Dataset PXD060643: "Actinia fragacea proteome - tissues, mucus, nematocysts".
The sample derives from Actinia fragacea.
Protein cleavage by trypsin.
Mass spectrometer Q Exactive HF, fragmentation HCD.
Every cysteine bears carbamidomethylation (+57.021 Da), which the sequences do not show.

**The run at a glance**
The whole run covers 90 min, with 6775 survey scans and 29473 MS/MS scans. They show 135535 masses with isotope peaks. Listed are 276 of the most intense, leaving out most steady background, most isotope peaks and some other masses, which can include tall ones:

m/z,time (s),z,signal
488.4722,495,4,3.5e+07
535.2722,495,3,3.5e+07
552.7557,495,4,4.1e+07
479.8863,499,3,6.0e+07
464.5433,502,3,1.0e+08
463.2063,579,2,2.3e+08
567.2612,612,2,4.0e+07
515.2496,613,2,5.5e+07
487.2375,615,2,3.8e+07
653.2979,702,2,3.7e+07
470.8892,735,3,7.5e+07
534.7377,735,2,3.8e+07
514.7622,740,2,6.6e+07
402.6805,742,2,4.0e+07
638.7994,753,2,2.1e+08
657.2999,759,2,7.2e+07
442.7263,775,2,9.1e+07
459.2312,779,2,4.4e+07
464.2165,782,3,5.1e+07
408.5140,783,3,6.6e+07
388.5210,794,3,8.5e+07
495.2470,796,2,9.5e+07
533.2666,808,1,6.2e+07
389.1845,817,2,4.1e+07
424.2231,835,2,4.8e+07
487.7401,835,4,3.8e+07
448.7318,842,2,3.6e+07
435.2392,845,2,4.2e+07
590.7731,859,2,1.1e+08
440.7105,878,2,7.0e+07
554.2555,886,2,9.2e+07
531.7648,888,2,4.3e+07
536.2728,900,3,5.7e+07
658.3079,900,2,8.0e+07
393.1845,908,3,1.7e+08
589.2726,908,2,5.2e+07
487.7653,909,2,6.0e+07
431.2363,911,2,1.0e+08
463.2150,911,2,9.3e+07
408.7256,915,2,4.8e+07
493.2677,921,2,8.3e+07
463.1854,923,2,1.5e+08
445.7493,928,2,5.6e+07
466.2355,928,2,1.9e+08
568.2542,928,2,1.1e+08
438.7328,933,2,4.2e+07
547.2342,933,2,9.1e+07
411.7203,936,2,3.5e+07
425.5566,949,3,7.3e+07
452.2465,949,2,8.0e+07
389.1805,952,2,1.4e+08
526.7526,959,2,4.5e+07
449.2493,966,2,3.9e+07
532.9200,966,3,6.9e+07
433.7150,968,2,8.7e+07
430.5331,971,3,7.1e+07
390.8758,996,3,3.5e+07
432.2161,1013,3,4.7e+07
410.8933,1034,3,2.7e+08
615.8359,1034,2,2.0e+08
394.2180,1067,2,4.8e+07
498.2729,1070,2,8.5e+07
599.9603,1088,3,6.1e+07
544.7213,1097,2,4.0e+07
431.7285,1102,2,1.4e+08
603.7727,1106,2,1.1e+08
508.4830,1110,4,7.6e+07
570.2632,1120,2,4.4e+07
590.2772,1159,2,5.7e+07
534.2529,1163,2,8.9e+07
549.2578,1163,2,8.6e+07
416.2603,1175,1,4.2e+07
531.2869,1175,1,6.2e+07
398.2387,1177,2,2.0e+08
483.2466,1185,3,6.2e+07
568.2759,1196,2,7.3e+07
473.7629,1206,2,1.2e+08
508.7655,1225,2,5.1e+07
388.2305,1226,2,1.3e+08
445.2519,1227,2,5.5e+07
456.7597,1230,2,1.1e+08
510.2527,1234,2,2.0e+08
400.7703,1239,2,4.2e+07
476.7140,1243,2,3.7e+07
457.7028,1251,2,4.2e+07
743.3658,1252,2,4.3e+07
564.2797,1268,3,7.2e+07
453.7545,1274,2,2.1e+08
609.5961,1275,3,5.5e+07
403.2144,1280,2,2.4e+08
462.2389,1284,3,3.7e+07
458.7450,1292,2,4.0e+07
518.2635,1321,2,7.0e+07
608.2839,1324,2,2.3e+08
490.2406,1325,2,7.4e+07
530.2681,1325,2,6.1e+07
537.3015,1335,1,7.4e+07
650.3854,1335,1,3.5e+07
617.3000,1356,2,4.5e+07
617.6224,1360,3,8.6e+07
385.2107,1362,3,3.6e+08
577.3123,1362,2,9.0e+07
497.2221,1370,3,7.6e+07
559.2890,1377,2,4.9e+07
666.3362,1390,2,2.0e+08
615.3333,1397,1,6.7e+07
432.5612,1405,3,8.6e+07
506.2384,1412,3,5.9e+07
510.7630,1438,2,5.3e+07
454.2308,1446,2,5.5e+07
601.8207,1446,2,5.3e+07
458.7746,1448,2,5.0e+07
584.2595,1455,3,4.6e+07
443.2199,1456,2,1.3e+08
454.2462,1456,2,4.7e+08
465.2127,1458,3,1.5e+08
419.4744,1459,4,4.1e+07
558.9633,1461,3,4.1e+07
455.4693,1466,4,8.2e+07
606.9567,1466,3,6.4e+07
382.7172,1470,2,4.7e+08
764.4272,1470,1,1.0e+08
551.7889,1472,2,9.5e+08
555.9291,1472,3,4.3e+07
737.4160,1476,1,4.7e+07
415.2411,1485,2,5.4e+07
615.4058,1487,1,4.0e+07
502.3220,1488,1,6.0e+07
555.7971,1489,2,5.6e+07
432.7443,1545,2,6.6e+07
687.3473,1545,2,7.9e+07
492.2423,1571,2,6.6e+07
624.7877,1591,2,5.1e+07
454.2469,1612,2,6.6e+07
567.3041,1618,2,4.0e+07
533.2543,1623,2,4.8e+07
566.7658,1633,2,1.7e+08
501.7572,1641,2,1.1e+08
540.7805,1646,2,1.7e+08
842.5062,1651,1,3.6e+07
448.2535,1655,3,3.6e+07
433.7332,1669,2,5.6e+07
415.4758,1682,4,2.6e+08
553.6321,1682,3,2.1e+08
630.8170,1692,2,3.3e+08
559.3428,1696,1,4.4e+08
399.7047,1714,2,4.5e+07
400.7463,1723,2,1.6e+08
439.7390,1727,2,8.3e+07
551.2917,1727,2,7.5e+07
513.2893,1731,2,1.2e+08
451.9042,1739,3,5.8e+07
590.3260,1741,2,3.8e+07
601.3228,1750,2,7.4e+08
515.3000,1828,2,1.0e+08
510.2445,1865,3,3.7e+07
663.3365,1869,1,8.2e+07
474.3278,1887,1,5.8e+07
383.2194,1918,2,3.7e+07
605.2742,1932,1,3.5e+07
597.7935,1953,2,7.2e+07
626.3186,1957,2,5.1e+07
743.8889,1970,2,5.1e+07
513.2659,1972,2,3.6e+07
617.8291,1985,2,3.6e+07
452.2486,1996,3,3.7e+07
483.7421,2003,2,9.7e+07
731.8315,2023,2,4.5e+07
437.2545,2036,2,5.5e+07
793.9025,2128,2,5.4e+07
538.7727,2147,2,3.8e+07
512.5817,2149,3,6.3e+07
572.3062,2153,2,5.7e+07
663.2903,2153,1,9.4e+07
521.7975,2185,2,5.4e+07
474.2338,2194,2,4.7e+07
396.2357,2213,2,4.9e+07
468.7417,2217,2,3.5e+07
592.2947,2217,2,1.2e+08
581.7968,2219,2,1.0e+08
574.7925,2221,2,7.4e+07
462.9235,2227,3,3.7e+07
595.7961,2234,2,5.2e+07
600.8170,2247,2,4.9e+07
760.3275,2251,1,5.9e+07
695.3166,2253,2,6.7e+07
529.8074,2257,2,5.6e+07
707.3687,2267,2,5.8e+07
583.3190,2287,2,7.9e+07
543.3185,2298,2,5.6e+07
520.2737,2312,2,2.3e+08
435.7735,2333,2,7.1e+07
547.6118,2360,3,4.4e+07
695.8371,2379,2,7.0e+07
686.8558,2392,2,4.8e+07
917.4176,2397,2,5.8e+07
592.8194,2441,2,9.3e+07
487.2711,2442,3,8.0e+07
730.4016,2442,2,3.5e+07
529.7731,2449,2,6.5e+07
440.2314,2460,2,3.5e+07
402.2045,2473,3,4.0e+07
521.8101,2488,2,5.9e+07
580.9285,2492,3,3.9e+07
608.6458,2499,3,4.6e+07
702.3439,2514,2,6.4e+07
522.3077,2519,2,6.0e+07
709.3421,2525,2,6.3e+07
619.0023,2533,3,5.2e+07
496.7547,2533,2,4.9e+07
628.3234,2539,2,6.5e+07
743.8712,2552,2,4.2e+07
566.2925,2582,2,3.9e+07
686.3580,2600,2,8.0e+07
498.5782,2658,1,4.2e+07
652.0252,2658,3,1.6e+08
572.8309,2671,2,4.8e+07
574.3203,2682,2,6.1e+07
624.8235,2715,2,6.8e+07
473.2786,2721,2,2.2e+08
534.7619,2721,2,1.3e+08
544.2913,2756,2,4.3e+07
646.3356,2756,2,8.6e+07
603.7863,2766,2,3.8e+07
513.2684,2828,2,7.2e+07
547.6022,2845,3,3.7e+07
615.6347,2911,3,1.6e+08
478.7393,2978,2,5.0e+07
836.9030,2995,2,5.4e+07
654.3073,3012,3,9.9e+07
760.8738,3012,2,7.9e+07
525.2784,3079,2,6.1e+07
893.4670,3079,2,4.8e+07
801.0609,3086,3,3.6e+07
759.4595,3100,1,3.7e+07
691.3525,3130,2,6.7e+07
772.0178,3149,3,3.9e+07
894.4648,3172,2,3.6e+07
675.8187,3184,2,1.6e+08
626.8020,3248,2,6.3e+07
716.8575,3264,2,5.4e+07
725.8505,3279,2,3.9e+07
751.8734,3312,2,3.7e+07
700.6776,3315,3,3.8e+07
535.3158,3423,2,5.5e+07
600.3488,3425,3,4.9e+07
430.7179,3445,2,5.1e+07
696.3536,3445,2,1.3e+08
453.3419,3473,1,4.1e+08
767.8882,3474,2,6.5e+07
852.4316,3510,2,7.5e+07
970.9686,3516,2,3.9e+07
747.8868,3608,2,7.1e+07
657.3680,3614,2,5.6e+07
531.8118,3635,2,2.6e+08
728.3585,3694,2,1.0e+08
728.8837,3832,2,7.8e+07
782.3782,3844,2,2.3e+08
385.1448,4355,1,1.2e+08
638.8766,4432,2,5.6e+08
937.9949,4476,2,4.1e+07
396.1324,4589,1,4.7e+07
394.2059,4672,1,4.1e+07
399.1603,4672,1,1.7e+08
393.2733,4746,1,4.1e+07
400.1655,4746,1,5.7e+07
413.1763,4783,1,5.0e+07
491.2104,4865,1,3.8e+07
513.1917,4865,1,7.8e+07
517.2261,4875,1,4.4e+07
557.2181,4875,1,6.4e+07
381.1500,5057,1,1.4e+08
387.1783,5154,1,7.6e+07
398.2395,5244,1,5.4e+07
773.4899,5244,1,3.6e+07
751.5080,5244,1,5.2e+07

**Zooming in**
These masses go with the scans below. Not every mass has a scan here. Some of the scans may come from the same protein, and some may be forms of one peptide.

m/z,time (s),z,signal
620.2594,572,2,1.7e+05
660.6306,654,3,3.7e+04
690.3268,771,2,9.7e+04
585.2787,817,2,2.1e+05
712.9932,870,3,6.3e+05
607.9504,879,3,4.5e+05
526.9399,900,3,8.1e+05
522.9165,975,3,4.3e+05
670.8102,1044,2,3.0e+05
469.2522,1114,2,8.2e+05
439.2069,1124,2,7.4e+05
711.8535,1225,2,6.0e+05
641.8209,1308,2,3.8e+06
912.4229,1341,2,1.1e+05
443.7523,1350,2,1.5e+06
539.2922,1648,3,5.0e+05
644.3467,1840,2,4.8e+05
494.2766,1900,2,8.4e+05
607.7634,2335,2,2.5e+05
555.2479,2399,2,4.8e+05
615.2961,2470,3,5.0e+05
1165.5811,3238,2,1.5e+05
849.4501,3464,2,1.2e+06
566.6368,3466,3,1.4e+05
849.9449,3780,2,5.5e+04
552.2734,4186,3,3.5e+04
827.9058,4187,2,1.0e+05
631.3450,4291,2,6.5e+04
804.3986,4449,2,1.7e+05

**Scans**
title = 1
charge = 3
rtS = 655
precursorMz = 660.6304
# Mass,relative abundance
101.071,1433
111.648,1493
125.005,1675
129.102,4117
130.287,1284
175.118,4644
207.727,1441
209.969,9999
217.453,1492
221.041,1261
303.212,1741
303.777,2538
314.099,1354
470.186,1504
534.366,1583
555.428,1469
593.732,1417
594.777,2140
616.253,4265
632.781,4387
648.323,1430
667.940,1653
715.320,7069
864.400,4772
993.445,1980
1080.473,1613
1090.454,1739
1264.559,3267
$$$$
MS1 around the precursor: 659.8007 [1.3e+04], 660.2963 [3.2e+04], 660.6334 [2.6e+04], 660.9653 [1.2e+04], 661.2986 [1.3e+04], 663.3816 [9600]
Sequence: KDDQEVPSSESEDTEKR as its M+1 isotope (prob. 99%)
Assigned peaks: 101.071 is Imm-Q; 175.118 is y1; 303.212 is y2; 470.186 is b4-17; 616.253 is b5; 632.781 is y11^2+; 648.323 is y5; 715.320 is b6; 864.400 is y7; 993.445 is y8; 1080.473 is y9; 1264.559 is y11

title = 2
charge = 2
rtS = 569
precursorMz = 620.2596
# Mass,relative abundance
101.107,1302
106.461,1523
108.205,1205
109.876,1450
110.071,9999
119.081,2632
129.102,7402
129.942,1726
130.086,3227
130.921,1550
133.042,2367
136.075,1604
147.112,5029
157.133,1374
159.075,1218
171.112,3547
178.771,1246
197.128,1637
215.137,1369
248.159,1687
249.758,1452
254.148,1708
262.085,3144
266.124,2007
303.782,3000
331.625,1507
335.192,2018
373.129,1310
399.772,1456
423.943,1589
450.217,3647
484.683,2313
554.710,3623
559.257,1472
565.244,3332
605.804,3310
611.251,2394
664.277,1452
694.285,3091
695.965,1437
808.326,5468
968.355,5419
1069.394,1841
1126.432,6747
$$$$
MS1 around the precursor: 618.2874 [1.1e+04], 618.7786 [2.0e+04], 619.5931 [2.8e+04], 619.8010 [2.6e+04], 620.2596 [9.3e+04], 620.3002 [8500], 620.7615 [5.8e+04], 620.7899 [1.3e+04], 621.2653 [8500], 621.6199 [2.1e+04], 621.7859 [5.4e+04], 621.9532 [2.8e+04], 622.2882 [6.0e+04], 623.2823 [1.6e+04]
Sequence: LGTCNEDDSTK (prob. 99%)
Assigned peaks: 101.107 is Imm-K; 129.102 is y1-18; 130.086 is y1-17; 133.042 is Imm-C(cam); 147.112 is y1; 159.075 is internal GT; 171.112 is b2; 248.159 is y2; 254.148 is b3-18; 262.085 is internal TC; 335.192 is y3; 450.217 is y4; 484.683 is y8^2+; 554.710 is y10-18^2+; 565.244 is y5; 611.251 is precursor-18^2+; 694.285 is y6; 808.326 is y7; 968.355 is y8; 1126.432 is y10

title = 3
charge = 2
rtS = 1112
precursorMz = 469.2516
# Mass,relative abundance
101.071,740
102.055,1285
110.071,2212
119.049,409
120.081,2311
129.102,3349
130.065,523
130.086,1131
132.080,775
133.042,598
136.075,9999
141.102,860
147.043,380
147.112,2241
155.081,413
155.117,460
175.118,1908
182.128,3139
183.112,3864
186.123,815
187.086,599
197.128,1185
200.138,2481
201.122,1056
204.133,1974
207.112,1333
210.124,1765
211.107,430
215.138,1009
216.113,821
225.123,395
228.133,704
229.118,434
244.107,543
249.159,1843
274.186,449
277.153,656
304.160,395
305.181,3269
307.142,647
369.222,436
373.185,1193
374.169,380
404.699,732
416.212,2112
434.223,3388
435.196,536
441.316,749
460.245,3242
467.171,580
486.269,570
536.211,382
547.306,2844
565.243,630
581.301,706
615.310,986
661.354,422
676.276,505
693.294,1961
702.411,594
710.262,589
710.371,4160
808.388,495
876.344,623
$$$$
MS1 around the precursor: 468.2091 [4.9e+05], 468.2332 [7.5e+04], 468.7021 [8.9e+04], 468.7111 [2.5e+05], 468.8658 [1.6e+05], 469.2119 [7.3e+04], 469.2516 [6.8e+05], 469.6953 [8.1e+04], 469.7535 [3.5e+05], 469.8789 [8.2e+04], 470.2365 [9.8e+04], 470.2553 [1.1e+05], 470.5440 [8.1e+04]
Sequence: QVYIETGK (prob. 99%)
Assigned peaks: 101.071 is a1; 102.055 is Imm-E; 129.102 is y1-18; 130.086 is y1-17; 136.075 is Imm-Y; 147.112 is y1; 186.123 is y2-18; 200.138 is a2; 204.133 is y2; 210.124 is b2-18; 211.107 is b2-17; 228.133 is b2; 249.159 is internal YI-28; 277.153 is internal YI; 305.181 is y3; 373.185 is b3-18; 374.169 is b3-17; 416.212 is y4-18; 434.223 is y4; 460.245 is precursor-18^2+; 486.269 is b4-18; 547.306 is y5; 615.310 is b5-18; 710.371 is y6

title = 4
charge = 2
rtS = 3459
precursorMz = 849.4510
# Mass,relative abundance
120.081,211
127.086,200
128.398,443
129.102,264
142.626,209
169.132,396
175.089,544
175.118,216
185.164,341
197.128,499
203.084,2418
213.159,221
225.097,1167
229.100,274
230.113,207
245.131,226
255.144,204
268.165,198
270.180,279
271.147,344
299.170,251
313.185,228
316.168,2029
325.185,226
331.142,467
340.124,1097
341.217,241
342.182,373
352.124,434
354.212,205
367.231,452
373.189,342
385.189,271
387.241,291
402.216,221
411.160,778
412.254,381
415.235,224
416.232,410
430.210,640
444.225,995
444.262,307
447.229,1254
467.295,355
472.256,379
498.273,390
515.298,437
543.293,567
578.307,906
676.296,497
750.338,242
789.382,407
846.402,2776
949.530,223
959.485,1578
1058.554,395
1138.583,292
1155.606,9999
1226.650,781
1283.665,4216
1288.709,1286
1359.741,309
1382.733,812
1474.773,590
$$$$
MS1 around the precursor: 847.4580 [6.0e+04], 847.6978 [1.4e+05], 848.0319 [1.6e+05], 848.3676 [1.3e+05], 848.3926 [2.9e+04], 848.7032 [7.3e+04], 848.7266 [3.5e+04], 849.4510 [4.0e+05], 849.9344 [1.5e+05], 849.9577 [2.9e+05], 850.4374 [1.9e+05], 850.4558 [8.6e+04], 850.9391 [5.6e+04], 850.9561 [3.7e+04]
Sequence: AMLVGAPVIGLNDSGGAR (prob. 99%)
Assigned peaks: 169.132 is internal PV-28; 175.089 is a2; 175.118 is y1; 185.164 is internal LV-28; 197.128 is internal PV; 203.084 is b2; 213.159 is internal LV; 245.131 is internal ML; 268.165 is internal APV; 270.180 is internal LVG; 316.168 is b3; 325.185 is internal VGAP; 341.217 is internal LVGA; 367.231 is internal PVIG; 387.241 is a4; 415.235 is b4; 444.262 is a5; 447.229 is y5; 472.256 is b5; 515.298 is a6; 543.293 is b6; 578.307 is y12^2+; 676.296 is y7; 789.382 is y8; 846.402 is y9; 959.485 is y10; 1058.554 is y11; 1138.583 is y12-17; 1155.606 is y12; 1226.650 is y13; 1283.665 is y14; 1382.733 is y15

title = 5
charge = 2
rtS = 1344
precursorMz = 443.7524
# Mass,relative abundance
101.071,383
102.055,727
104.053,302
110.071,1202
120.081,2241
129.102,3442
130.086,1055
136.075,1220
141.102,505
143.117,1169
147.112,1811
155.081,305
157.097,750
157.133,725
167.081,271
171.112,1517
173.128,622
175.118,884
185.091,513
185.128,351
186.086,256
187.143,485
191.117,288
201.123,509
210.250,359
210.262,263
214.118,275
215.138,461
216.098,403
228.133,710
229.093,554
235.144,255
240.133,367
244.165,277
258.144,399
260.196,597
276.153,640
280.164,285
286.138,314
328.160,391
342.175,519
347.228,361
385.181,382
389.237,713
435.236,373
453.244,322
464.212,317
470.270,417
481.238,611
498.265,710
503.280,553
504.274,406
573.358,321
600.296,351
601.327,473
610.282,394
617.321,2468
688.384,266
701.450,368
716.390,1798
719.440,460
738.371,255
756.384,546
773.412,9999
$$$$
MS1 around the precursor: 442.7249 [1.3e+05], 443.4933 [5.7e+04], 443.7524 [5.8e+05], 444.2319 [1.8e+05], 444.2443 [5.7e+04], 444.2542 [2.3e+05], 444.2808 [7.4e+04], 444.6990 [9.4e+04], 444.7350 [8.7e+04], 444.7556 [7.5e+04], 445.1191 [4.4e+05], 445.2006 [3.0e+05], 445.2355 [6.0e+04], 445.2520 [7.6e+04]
Sequence: IGVNNLEK (prob. 99%)
Assigned peaks: 102.055 is Imm-E; 129.102 is y1-18; 130.086 is y1-17; 143.117 is a2; 147.112 is y1; 157.097 is internal GV; 171.112 is b2; 214.118 is internal VN; 228.133 is internal NL; 229.093 is internal NN; 258.144 is y2-18; 276.153 is y2; 328.160 is internal VNN; 342.175 is internal NNL; 385.181 is internal GVNN; 389.237 is y3; 435.236 is precursor-17^2+; 470.270 is a5; 481.238 is b5-17; 498.265 is b5; 503.280 is y4; 600.296 is y5-17; 617.321 is y5; 716.390 is y6; 756.384 is y7-17; 773.412 is y7

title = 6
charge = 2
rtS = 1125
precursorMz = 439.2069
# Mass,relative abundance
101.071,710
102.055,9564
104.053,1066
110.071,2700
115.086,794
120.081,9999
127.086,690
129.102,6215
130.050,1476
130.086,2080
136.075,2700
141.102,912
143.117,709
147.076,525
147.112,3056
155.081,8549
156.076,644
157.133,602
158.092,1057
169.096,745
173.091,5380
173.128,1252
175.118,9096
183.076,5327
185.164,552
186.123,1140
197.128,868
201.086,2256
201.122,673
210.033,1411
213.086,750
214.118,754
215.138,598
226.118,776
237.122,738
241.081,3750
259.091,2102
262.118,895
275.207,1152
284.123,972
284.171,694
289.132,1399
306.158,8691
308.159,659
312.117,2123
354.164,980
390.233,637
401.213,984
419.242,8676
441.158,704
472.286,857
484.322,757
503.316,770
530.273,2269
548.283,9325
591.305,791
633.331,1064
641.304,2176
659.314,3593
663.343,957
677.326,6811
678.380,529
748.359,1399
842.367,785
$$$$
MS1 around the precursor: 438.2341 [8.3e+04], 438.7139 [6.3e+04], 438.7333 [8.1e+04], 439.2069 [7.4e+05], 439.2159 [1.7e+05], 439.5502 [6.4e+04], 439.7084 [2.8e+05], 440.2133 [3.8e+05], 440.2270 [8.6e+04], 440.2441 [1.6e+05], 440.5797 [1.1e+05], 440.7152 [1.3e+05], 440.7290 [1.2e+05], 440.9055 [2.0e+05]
Sequence: EAEELMR (prob. 99%)
Assigned peaks: 102.055 is a1; 104.053 is Imm-M; 158.092 is y1-17; 173.091 is a2; 175.118 is y1; 183.076 is b2-18; 201.086 is b2; 241.081 is internal EE-18; 259.091 is internal EE; 289.132 is y2-17; 306.158 is y2; 312.117 is b3-18; 419.242 is y3; 441.158 is b4-18; 530.273 is y4-18; 548.283 is y4; 659.314 is y5-18; 677.326 is y5; 748.359 is y6

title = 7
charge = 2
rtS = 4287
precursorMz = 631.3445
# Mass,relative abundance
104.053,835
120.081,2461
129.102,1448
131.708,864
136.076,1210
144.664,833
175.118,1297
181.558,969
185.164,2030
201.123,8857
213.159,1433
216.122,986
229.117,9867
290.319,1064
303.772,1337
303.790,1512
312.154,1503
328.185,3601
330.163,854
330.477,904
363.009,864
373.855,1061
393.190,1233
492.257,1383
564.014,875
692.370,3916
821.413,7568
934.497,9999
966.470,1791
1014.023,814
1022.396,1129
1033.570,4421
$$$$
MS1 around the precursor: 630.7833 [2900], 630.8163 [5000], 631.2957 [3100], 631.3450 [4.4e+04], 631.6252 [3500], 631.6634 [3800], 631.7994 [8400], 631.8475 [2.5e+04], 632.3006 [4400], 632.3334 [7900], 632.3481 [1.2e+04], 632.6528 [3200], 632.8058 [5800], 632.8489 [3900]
Sequence: DIVLESLVSMR (prob. 99%)
Assigned peaks: 104.053 is Imm-M; 175.118 is y1; 185.164 is internal IV-28; 201.123 is a2; 213.159 is internal IV; 229.117 is b2; 312.154 is internal LES-18; 328.185 is b3; 330.163 is internal LES; 393.190 is y3; 492.257 is y4; 692.370 is y6; 821.413 is y7; 934.497 is y8; 1033.570 is y9

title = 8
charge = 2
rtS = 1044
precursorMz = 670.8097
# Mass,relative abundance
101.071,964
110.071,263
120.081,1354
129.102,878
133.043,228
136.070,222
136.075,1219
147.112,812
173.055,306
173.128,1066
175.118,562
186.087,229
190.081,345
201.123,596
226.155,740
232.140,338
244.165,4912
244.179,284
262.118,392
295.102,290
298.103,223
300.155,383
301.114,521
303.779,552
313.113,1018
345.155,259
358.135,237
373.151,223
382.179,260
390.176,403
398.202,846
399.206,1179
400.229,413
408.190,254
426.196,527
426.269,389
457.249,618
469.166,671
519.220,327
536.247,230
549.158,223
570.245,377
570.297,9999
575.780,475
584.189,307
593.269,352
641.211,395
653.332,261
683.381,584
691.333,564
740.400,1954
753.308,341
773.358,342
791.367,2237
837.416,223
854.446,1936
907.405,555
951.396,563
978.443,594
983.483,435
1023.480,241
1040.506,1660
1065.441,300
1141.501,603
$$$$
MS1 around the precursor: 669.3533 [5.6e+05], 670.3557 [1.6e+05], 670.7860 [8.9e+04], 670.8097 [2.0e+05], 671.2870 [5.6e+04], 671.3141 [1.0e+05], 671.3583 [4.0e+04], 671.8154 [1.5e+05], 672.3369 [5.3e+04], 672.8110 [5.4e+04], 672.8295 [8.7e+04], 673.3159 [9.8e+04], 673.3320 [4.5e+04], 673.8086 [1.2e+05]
Sequence: GDQGENGLP[+15.9949]GPAGR (prob. 90%)
Assigned peaks: 101.071 is Imm-Q; 173.055 is b2; 175.118 is y1; 186.087 is internal QG; 232.140 is y2; 301.114 is b3; 358.135 is b4; 398.202 is internal NGLP[+15.9949]; 400.229 is y4; 457.249 is y5; 469.166 is b5-18; 570.297 is y6; 575.780 is y12-18^2+; 584.189 is b6-17; 641.211 is b7-17; 683.381 is y7; 740.400 is y8; 753.308 is b8-18; 837.416 is y9-17; 854.446 is y9; 983.483 is y10; 1023.480 is y11-17; 1040.506 is y11

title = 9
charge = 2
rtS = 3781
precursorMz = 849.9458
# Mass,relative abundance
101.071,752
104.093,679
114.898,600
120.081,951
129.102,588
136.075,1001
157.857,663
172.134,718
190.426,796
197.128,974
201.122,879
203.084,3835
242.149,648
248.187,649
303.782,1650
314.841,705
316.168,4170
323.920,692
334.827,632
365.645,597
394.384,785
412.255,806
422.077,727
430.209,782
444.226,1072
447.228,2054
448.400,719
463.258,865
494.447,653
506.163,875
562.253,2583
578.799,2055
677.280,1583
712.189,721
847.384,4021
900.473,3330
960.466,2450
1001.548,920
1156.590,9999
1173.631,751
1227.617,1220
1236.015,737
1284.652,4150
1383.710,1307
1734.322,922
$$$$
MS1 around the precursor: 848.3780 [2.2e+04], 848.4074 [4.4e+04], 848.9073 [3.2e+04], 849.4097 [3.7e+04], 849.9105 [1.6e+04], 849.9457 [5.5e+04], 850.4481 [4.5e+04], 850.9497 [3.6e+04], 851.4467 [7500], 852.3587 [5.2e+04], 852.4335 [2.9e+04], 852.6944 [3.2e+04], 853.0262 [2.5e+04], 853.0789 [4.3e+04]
Relative to scan 4, the neutral mass is about 0.99 Da heavier. Shared peaks include scan 4's b2, b3 and y5. Shifted by that mass, divided by the ion's charge: that scan's y7 to 677.280, y9 to 847.384, y10 to 960.466, y12 to 1156.590, y12^2+ to 578.799.
Sequence: AMLVGAPVIGLN[+0.9840]DSGGAR (prob. 99%)
Assigned peaks: 197.128 is internal PV; 203.084 is b2; 316.168 is b3; 447.228 is y5; 562.253 is y6; 578.799 is y12^2+; 677.280 is y7; 847.384 is y9; 960.466 is y10; 1156.590 is y12; 1227.617 is y13; 1284.652 is y14; 1383.710 is y15

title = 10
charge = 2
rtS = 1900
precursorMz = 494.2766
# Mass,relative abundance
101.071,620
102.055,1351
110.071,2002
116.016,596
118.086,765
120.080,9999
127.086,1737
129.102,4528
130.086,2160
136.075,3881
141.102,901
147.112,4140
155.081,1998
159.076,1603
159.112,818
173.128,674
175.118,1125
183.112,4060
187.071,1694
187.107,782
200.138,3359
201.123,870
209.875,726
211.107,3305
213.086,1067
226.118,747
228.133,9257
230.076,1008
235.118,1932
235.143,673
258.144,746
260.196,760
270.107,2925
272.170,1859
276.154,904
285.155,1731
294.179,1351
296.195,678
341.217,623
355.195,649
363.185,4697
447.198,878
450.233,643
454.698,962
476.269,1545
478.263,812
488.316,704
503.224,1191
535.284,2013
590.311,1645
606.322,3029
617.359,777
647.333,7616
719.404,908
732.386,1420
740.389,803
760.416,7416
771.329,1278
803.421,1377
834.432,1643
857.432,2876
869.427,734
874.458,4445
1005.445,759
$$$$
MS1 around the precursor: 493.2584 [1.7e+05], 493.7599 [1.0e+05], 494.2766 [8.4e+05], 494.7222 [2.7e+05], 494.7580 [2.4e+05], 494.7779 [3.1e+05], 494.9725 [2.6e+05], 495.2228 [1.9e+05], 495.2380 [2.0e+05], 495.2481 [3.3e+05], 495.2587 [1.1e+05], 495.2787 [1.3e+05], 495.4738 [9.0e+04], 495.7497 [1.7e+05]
Sequence: LNLGNISEK (prob. 99%)
Assigned peaks: 102.055 is Imm-E; 129.102 is y1-18; 130.086 is y1-17; 147.112 is y1; 173.128 is internal IS-28; 183.112 is internal IS-18; 200.138 is a2; 201.123 is internal IS; 211.107 is b2-17; 228.133 is b2; 258.144 is y2-18; 276.154 is y2; 285.155 is internal NLG; 341.217 is b3; 363.185 is y3; 476.269 is y4; 590.311 is y5; 647.333 is y6; 760.416 is y7; 857.432 is y8-17; 874.458 is y8

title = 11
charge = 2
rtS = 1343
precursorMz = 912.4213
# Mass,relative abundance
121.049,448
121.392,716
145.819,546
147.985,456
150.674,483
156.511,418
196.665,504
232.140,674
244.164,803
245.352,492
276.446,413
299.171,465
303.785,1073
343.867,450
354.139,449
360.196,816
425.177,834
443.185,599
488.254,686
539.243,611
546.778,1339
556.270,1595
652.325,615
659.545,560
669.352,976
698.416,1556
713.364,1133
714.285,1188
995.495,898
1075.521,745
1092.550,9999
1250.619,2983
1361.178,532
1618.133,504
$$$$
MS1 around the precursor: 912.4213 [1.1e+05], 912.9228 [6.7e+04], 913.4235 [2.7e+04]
Sequence: GEAGMQGTPGPQGPAGAQGR (prob. 85%)
Assigned peaks: 232.140 is y2; 360.196 is y3; 488.254 is y5; 546.778 is y12^2+; 713.364 is y8; 714.285 is b8-18; 995.495 is y11; 1075.521 is y12-17; 1092.550 is y12; 1250.619 is y14

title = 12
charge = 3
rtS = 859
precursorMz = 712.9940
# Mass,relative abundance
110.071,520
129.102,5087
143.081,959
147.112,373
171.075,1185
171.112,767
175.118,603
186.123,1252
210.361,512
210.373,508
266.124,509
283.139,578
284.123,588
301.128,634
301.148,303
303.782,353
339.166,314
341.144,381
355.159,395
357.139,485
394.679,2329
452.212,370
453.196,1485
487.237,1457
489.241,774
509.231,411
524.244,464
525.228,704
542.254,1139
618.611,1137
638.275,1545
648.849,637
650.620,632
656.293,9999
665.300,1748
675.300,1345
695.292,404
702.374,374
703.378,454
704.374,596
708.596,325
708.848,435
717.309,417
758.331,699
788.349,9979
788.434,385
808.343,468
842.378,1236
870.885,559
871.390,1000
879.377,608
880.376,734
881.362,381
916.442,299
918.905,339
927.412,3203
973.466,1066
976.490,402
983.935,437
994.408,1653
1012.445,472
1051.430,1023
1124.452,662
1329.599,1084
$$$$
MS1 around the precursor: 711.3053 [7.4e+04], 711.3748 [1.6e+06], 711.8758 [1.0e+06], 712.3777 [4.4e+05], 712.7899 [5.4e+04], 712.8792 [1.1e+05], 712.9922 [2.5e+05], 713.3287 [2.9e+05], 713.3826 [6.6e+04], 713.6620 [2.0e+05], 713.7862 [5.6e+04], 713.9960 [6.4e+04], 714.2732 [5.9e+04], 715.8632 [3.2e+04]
Sequence: LGP[+15.9949]P[+15.9949]GPAGEP[+15.9949]GADGKP[+15.9949]GEQGER (prob. 75%)
Assigned peaks: 143.081 is internal GP[+15.9949]-28; 171.075 is internal GP[+15.9949]; 171.112 is b2; 175.118 is y1; 186.123 is internal GK; 283.139 is internal GPAG; 284.123 is internal GP[+15.9949]P[+15.9949]; 301.128 is y5-17^2+; 301.148 is internal DGK; 339.166 is internal P[+15.9949]GPA; 341.144 is internal GP[+15.9949]P[+15.9949]G; 355.159 is internal PAGE; 357.139 is internal GEP[+15.9949]G; 394.679 is y7^2+; 452.212 is internal P[+15.9949]P[+15.9949]GPA; 487.237 is y9^2+; 489.241 is y4; 509.231 is internal P[+15.9949]P[+15.9949]GPAG; 525.228 is internal P[+15.9949]GPAGE; 542.254 is internal P[+15.9949]GADGK; 618.611 is y19^3+; 656.293 is y13-18^2+; 665.300 is y13^2+; 675.300 is y6; 758.331 is y15^2+; 788.349 is y7; 842.378 is y17^2+; 870.885 is y18^2+; 871.390 is y18^2+ M+1; 916.442 is y8; 918.905 is y19-17^2+; 927.412 is y19^2+; 973.466 is y9; 983.935 is y20^2+; 1012.445 is y21^2+; 1329.599 is y13

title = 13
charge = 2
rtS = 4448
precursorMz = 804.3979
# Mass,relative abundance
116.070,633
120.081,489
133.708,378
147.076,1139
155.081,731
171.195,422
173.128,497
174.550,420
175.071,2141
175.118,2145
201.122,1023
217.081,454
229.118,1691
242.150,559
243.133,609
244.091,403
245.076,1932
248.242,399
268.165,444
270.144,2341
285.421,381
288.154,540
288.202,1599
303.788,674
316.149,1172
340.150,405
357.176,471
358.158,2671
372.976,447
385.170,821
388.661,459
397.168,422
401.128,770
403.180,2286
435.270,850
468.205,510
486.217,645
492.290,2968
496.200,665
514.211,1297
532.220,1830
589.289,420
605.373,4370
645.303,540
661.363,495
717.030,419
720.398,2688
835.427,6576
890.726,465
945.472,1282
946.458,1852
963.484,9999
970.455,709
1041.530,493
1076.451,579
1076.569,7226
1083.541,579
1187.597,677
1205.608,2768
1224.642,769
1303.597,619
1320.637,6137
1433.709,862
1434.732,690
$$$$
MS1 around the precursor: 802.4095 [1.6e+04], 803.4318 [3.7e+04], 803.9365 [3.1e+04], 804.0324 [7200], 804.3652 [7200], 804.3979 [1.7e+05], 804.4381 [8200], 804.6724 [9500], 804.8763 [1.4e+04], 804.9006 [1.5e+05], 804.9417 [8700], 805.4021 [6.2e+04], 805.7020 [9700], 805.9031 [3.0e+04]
Sequence: SSLDELQDDLGFLR (prob. 99%)
Assigned peaks: 120.081 is Imm-F; 147.076 is a2; 173.128 is internal SL-28; 175.071 is b2; 175.118 is y1; 201.122 is internal SL; 217.081 is internal DE-28; 229.118 is internal LD; 242.150 is internal LQ; 243.133 is internal EL; 244.091 is internal QD; 245.076 is internal DE; 270.144 is b3-18; 288.154 is b3; 288.202 is y2; 316.149 is internal SLD; 340.150 is internal LDE-18; 357.176 is internal LQD; 358.158 is internal LDE; 385.170 is b4-18; 403.180 is b4; 435.270 is y3; 486.217 is internal DELQ; 492.290 is y4; 514.211 is b5-18; 532.220 is b5; 605.373 is y5; 645.303 is b6; 720.398 is y6; 835.427 is y7; 945.472 is y8-18; 946.458 is y8-17; 963.484 is y8; 1076.569 is y9; 1187.597 is y10-18; 1205.608 is y10; 1320.637 is y11; 1433.709 is y12

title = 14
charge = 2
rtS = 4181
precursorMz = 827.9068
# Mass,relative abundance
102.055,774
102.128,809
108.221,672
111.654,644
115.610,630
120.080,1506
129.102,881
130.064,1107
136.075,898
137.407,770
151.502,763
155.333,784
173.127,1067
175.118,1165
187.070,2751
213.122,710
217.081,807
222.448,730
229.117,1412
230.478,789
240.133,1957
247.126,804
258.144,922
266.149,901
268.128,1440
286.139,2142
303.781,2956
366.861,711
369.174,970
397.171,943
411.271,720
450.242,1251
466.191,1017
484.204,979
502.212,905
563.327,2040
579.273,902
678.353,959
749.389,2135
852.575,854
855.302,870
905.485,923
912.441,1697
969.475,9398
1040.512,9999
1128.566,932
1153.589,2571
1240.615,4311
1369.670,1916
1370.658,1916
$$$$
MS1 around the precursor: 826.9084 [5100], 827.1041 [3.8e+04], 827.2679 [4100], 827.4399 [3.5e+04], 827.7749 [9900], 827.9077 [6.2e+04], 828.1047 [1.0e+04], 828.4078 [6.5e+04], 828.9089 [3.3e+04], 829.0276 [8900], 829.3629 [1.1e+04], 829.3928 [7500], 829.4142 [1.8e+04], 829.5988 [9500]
Sequence: EGVESLAGYADIFQR (prob. 99%)
Assigned peaks: 102.055 is a1; 120.080 is Imm-F; 136.075 is Imm-Y; 175.118 is y1; 187.070 is b2; 217.081 is internal ES; 229.117 is internal VE; 258.144 is a3; 268.128 is b3-18; 286.139 is b3; 397.171 is b4-18; 450.242 is y3; 484.204 is b5-18; 502.212 is b5; 563.327 is y4; 678.353 is y5; 749.389 is y6; 969.475 is y8; 1040.512 is y9; 1153.589 is y10; 1240.615 is y11; 1369.670 is y12

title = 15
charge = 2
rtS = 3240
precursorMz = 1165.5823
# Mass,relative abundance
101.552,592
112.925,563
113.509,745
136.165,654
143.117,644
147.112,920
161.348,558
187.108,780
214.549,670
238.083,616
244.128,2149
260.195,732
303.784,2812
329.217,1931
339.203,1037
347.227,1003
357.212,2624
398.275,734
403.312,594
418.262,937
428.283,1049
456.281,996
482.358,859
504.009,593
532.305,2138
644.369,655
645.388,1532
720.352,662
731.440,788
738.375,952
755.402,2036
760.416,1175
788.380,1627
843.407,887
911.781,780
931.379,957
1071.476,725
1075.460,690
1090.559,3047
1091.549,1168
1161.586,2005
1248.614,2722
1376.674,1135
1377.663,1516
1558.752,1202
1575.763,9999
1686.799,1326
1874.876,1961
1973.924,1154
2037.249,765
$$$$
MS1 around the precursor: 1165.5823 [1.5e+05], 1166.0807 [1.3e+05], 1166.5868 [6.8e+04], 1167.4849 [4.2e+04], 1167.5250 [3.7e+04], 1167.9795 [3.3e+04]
Sequence: unassigned

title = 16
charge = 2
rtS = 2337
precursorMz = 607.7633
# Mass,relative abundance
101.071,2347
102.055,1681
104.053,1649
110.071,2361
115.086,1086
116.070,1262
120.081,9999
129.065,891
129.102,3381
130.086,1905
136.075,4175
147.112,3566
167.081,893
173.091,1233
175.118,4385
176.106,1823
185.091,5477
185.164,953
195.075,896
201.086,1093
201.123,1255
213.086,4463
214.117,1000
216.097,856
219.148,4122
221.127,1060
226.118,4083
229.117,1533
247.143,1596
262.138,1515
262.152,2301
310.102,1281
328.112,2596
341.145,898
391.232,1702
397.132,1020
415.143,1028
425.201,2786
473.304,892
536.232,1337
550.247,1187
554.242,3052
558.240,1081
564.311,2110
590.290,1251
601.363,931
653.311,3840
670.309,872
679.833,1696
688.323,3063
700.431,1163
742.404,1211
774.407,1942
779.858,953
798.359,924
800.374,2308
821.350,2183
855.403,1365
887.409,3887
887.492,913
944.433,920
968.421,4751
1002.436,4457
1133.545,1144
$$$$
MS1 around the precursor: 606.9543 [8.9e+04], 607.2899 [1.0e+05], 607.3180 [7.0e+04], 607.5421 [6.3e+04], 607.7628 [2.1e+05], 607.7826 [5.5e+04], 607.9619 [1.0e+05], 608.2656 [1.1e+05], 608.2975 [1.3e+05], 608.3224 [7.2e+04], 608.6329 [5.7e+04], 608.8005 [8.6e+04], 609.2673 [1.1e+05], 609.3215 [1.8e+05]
Sequence: DPDSFVEYDK (prob. 99%)
Assigned peaks: 102.055 is Imm-E; 120.081 is Imm-F; 129.102 is y1-18; 130.086 is y1-17; 136.075 is Imm-Y; 147.112 is y1; 185.091 is a2; 195.075 is b2-18; 201.123 is internal VE-28; 213.086 is b2; 219.148 is internal FV-28; 229.117 is internal VE; 247.143 is internal FV; 262.138 is y2; 310.102 is b3-18; 328.112 is b3; 397.132 is b4-18; 415.143 is b4; 425.201 is y3; 536.232 is y4-18; 550.247 is y9^2+; 554.242 is y4; 653.311 is y5; 800.374 is y6; 887.409 is y7; 1002.436 is y8

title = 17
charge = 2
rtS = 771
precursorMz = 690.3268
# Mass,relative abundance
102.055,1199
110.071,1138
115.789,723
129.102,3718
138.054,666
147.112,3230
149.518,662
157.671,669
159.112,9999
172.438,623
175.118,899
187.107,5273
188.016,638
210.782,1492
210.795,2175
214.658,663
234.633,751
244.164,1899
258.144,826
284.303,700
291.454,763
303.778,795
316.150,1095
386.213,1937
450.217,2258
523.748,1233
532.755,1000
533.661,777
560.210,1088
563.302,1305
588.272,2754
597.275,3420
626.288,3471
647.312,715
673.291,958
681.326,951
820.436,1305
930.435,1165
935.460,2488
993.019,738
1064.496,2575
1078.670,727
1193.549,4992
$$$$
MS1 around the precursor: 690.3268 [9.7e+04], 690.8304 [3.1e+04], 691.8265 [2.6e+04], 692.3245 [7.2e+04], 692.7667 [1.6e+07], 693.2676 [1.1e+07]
Sequence: SVEEDEKISSEK (prob. 99%)
Assigned peaks: 102.055 is Imm-E; 129.102 is y1-18; 147.112 is y1; 159.112 is a2; 187.107 is b2; 258.144 is y2-18; 316.150 is b3; 450.217 is y4; 523.748 is y9-18^2+; 532.755 is y9^2+; 560.210 is b5; 563.302 is y5; 588.272 is y10-18^2+; 597.275 is y10^2+; 681.326 is precursor-18^2+; 820.436 is y7; 930.435 is b8; 935.460 is y8; 1064.496 is y9; 1193.549 is y10

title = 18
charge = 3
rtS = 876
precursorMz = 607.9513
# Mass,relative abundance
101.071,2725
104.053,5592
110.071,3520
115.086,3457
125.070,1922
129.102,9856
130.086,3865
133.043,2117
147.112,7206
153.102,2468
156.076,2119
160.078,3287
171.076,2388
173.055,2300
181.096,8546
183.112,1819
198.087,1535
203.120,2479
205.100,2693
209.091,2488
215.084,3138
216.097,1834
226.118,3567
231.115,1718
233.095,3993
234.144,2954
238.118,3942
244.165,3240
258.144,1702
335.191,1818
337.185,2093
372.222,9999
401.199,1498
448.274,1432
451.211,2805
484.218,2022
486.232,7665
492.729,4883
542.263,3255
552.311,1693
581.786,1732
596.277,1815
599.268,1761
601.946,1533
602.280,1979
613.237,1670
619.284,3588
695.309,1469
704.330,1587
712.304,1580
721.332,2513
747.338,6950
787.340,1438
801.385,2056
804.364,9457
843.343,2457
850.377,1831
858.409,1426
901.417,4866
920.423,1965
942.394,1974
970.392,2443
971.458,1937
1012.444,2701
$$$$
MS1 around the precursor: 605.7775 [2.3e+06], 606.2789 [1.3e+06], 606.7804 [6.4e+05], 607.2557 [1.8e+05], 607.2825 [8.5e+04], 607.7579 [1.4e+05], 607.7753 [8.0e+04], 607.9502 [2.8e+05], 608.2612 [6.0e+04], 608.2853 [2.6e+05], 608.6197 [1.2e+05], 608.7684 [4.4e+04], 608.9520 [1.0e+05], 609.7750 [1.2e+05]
Sequence: QSISEDNKDNQDLTSK (prob. 98%)
Assigned peaks: 101.071 is a1; 129.102 is y1-18; 130.086 is y1-17; 147.112 is y1; 198.087 is b2-18; 216.097 is b2; 234.144 is y2; 335.191 is y3; 448.274 is y4; 486.232 is internal KDNQ; 581.786 is y10^2+; 601.946 is precursor-18^3+; 602.280 is precursor-17^3+; 695.309 is y12-17^2+; 747.338 is y13^2+; 920.423 is y8

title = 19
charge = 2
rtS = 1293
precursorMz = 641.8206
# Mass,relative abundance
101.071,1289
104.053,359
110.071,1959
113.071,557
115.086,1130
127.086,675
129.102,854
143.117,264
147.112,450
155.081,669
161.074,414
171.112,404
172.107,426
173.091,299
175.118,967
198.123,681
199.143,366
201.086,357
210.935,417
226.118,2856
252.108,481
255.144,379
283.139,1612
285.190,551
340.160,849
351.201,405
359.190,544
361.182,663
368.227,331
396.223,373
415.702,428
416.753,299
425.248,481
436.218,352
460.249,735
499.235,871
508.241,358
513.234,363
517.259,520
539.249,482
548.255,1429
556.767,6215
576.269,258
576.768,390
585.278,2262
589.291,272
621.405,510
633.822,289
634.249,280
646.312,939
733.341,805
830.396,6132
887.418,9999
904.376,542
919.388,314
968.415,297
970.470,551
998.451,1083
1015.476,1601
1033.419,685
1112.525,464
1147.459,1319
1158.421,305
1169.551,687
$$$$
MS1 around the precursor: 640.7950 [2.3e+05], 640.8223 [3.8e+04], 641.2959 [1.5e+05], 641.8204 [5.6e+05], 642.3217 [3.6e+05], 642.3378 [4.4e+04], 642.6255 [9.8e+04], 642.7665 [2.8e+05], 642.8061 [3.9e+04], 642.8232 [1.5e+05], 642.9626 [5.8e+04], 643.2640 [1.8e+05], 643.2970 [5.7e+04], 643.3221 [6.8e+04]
Sequence: IGPQGPSGEVGER (prob. 99%)
Assigned peaks: 101.071 is Imm-Q; 127.086 is internal GP-28; 143.117 is a2; 155.081 is internal GP; 171.112 is b2; 175.118 is y1; 198.123 is internal PQ-28; 226.118 is internal PQ; 283.139 is internal GPQ; 340.160 is internal GPQG; 361.182 is y3; 368.227 is a4; 396.223 is b4; 415.702 is y8^2+; 436.218 is b5-17; 460.249 is y4; 499.235 is y10-18^2+; 508.241 is y10^2+; 548.255 is y11-17^2+; 556.767 is y11^2+; 576.269 is y12-18^2+; 576.768 is y12-17^2+; 585.278 is y12^2+; 589.291 is y5; 646.312 is y6; 733.341 is y7; 830.396 is y8; 887.418 is y9; 998.451 is y10-17; 1015.476 is y10; 1112.525 is y11; 1169.551 is y12

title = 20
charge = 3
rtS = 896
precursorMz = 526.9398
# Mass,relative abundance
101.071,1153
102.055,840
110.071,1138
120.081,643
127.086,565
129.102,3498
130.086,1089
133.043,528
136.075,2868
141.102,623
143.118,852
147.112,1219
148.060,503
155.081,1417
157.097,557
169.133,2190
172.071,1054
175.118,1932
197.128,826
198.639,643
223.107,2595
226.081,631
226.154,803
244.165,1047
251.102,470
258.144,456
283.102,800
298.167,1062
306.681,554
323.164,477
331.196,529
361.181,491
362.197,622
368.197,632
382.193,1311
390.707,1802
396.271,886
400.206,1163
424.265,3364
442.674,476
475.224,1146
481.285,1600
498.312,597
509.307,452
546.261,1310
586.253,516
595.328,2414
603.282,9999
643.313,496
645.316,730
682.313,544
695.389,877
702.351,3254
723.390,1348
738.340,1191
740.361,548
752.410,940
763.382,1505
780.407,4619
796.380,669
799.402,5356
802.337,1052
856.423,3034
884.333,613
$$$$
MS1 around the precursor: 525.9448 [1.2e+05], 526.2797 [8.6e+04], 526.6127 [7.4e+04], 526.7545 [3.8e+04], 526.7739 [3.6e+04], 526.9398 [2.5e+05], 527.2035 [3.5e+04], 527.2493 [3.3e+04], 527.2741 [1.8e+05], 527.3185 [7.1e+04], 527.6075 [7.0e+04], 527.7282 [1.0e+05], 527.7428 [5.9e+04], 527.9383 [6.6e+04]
Sequence: RGPIGNQGPVGANGER (prob. 99%)
Assigned peaks: 101.071 is Imm-Q; 102.055 is Imm-E; 127.086 is internal GP-28; 129.102 is internal VG-28; 155.081 is internal GP; 157.097 is internal VG; 169.133 is internal PV-28; 172.071 is internal GN; 175.118 is y1; 197.128 is internal PV; 298.167 is b6^2+; 361.181 is y3; 362.197 is b7^2+; 382.193 is b8-17^2+; 390.707 is b8^2+; 396.271 is a4; 400.206 is y8^2+; 424.265 is b4; 475.224 is y4; 481.285 is b5; 546.261 is y5; 586.253 is y6-17; 595.328 is b6; 603.282 is y6; 695.389 is a7; 702.351 is y7; 723.390 is b7; 752.410 is a8; 763.382 is b8-17; 780.407 is b8; 799.402 is y8; 856.423 is y9

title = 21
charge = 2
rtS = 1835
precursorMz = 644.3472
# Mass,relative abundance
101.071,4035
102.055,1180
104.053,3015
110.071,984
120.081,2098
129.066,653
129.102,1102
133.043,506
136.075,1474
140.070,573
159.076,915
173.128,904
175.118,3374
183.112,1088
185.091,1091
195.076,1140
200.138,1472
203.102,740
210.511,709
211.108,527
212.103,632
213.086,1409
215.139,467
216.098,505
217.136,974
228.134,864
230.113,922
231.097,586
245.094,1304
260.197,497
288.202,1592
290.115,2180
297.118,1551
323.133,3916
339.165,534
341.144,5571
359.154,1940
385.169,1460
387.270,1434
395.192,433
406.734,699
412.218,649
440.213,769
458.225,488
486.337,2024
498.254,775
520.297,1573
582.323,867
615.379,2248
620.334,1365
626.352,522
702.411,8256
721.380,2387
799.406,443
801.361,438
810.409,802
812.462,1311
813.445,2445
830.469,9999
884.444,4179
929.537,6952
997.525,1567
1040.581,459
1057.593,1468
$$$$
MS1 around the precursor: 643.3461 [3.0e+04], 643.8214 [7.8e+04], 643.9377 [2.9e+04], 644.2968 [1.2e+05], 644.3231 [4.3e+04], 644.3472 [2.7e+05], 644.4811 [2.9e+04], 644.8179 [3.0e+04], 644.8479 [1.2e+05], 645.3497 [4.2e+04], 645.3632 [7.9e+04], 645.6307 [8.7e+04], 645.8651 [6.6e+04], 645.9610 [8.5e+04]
Sequence: ETQVQSEVVLR (prob. 99%)
Assigned peaks: 101.071 is Imm-Q; 102.055 is a1; 175.118 is y1; 200.138 is internal QV-28; 203.102 is a2; 212.103 is internal TQ-18; 213.086 is b2-18; 216.098 is internal QS; 228.134 is internal QV; 230.113 is internal TQ; 231.097 is b2; 288.202 is y2; 341.144 is b3-18; 359.154 is b3; 387.270 is y3; 406.734 is y7-18^2+; 440.213 is b4-18; 458.225 is b4; 486.337 is y4; 520.297 is y9-18^2+; 615.379 is y5; 702.411 is y6; 812.462 is y7-18; 813.445 is y7-17; 830.469 is y7; 929.537 is y8; 1057.593 is y9

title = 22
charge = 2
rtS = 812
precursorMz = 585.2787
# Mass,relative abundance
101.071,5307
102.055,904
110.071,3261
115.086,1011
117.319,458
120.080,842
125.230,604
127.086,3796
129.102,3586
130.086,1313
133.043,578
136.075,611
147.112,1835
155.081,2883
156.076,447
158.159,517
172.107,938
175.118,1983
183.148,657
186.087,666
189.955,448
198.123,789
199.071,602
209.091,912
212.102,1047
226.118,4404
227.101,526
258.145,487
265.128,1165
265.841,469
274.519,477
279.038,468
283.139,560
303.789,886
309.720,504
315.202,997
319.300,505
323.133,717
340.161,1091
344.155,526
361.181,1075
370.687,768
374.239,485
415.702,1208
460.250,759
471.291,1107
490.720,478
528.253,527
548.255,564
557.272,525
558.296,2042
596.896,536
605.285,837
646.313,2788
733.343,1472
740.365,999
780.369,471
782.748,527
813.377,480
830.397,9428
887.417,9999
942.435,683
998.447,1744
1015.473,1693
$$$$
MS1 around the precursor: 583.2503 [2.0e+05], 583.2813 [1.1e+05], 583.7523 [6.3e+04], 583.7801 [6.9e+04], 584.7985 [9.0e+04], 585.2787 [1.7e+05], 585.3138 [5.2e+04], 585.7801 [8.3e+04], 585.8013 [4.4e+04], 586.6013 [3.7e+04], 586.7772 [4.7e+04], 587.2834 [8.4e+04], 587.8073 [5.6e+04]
Relative to scan 19, this peptide measures about 113.08 Da lighter. The peaks in common include scan 19's y3, y4, y6, y7, y8, y8^2+, y9 and y10. Moved by the same mass: scan 19's b4 to 283.139 (b3 here).
Sequence: GPQGPSGEVGER (prob. 99%)
Assigned peaks: 101.071 is Imm-Q; 102.055 is Imm-E; 127.086 is a2; 155.081 is b2; 175.118 is y1; 186.087 is internal QG; 198.123 is internal PQ-28; 226.118 is internal PQ; 265.128 is b3-18; 283.139 is b3; 323.133 is b4-17; 340.161 is b4; 344.155 is y3-17; 361.181 is y3; 415.702 is y8^2+; 460.250 is y4; 548.255 is y11-17^2+; 646.313 is y6; 733.343 is y7; 813.377 is y8-17; 830.397 is y8; 887.417 is y9; 998.447 is y10-17; 1015.473 is y10

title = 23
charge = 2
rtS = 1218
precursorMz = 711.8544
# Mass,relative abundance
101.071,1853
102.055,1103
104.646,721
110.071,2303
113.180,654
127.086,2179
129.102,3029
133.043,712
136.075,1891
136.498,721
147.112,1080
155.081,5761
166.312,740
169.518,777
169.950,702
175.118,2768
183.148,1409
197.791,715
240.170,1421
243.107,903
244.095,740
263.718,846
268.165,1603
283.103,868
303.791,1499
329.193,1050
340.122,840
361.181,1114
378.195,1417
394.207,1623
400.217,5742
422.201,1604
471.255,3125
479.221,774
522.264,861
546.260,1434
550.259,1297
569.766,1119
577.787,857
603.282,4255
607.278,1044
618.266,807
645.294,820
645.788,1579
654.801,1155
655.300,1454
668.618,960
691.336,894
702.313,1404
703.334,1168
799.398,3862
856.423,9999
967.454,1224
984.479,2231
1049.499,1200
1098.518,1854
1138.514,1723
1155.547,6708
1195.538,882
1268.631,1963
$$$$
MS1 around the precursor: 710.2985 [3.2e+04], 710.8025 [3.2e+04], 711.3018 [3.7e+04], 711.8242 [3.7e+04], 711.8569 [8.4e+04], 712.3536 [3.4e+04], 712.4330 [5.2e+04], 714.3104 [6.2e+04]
Against scan 20, the neutral mass is about 156.10 Da lighter. The peaks in common include scan 20's y1, y3, y5, y6, y8 and y9. Shifted by that mass: scan 20's b4 to 268.165 (b3 here).
Sequence: GPIGNQGPVGANGER (prob. 99%)
Assigned peaks: 101.071 is Imm-Q; 102.055 is Imm-E; 127.086 is a2; 155.081 is b2; 175.118 is y1; 240.170 is a3; 243.107 is internal NQ; 268.165 is b3; 361.181 is y3; 422.201 is b5-17; 546.260 is y5; 550.259 is b6-17; 569.766 is y12-17^2+; 603.282 is y6; 607.278 is b7-17; 703.334 is precursor-17^2+; 799.398 is y8; 856.423 is y9; 967.454 is y10-17; 984.479 is y10; 1098.518 is y11; 1138.514 is y12-17; 1155.547 is y12; 1268.631 is y13

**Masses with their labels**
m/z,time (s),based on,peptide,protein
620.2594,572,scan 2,LGTCNEDDSTK,Probable RNA polymerase II nuclear localization protein SLC7A6OS (A0A6P8HBR3)
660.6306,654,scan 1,KDDQEVPSSESEDTEKR as its M+1 isotope,Trichohyalin-like isoform X1 (A0A6P8IMA5)
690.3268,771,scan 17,SVEEDEKISSEK,Ankyrin repeat domain-containing protein 36B-like (A0A6P8IFX8)
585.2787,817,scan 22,GPQGPSGEVGER,Collagen alpha-1(I) chain-like (A0A6P8HUN6)
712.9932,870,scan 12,LGP[+15.9949]P[+15.9949]GPAGEP[+15.9949]GADGKP[+15.9949]GEQGER (uncertain),"Collagen alpha-1(I) chain-like (A0A6P8HUN6), if the peptide is right"
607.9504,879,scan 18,QSISEDNKDNQDLTSK,Ankyrin repeat domain-containing protein 36B-like (A0A6P8IFX8)
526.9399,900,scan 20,RGPIGNQGPVGANGER,Collagen alpha-1(I) chain-like (A0A6P8HUN6)
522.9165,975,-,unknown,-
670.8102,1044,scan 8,GDQGENGLP[+15.9949]GPAGR,Collagen alpha-1(I) chain-like (A0A6P8HUN6)
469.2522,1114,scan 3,QVYIETGK,Trichohyalin-like isoform X1 (A0A6P8IMA5)
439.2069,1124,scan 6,EAEELMR,Trichohyalin-like isoform X1 (A0A6P8IMA5)
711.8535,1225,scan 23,GPIGNQGPVGANGER,Collagen alpha-1(I) chain-like (A0A6P8HUN6)
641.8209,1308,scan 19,IGPQGPSGEVGER,Collagen alpha-1(I) chain-like (A0A6P8HUN6)
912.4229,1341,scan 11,GEAGMQGTPGPQGPAGAQGR,Collagen alpha-1(I) chain-like (A0A6P8HUN6)
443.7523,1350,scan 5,IGVNNLEK,Delta-aminolevulinic acid dehydratase (A0A6P8HWX5)
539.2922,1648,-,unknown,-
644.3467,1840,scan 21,ETQVQSEVVLR,Trichohyalin-like isoform X1 (A0A6P8IMA5)
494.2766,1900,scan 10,LNLGNISEK,Trichohyalin-like isoform X1 (A0A6P8IMA5)
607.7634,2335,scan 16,DPDSFVEYDK,"Propionyl-CoA carboxylase beta chain, mitochondrial (A0A6P8H929)"
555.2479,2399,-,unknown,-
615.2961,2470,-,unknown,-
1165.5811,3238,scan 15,unknown,-
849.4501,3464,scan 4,AMLVGAPVIGLNDSGGAR,"Propionyl-CoA carboxylase beta chain, mitochondrial (A0A6P8H929)"
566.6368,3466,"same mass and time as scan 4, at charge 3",AMLVGAPVIGLNDSGGAR,"Propionyl-CoA carboxylase beta chain, mitochondrial (A0A6P8H929)"
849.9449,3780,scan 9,AMLVGAPVIGLN[+0.9840]DSGGAR,"Propionyl-CoA carboxylase beta chain, mitochondrial (A0A6P8H929)"
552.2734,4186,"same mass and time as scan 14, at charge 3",EGVESLAGYADIFQR,"Propionyl-CoA carboxylase beta chain, mitochondrial (A0A6P8H929)"
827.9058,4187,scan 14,EGVESLAGYADIFQR,"Propionyl-CoA carboxylase beta chain, mitochondrial (A0A6P8H929)"
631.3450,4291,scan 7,DIVLESLVSMR,Delta-aminolevulinic acid dehydratase (A0A6P8HWX5)
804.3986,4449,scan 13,SSLDELQDDLGFLR,Prefoldin subunit 3 (A0A6P8H7D5)

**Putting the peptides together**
- Scans 1, 3, 6, 10 and 21: 5 peptides of Trichohyalin-like isoform X1 (LOC116302381, A0A6P8IMA5, Actinia tenebrosa). These scans cover residues 718-725, 904-910, 972-982, 990-1006 and 1106-1114 of its 1311 residues.
- Scans 4, 9, 14 and 16: 3 peptides of Propionyl-CoA carboxylase beta chain, mitochondrial (LOC116286817, A0A6P8H929, Actinia tenebrosa). These scans cover residues 85-94, 156-173 and 176-190 of its 486 residues.
- Scans 5 and 7: 2 peptides of Delta-aminolevulinic acid dehydratase (LOC116296922, A0A6P8HWX5, Actinia tenebrosa). These scans cover residues 59-66 and 301-311 of its 332 residues.
- Scans 8, 11, 19, 20, 22 and 23: 6 peptides of Collagen alpha-1(I) chain-like (LOC116295430, A0A6P8HUN6, Actinia tenebrosa). These scans cover residues 177-190, 633-652, 1082-1097 and 1163-1175 of its 1457 residues. Scan 12 may belong here too.
- Scans 17 and 18: 2 peptides of Ankyrin repeat domain-containing protein 36B-like (LOC116300812, A0A6P8IFX8, Actinia tenebrosa). These scans cover residues 160-175 and 430-441 of its 925 residues.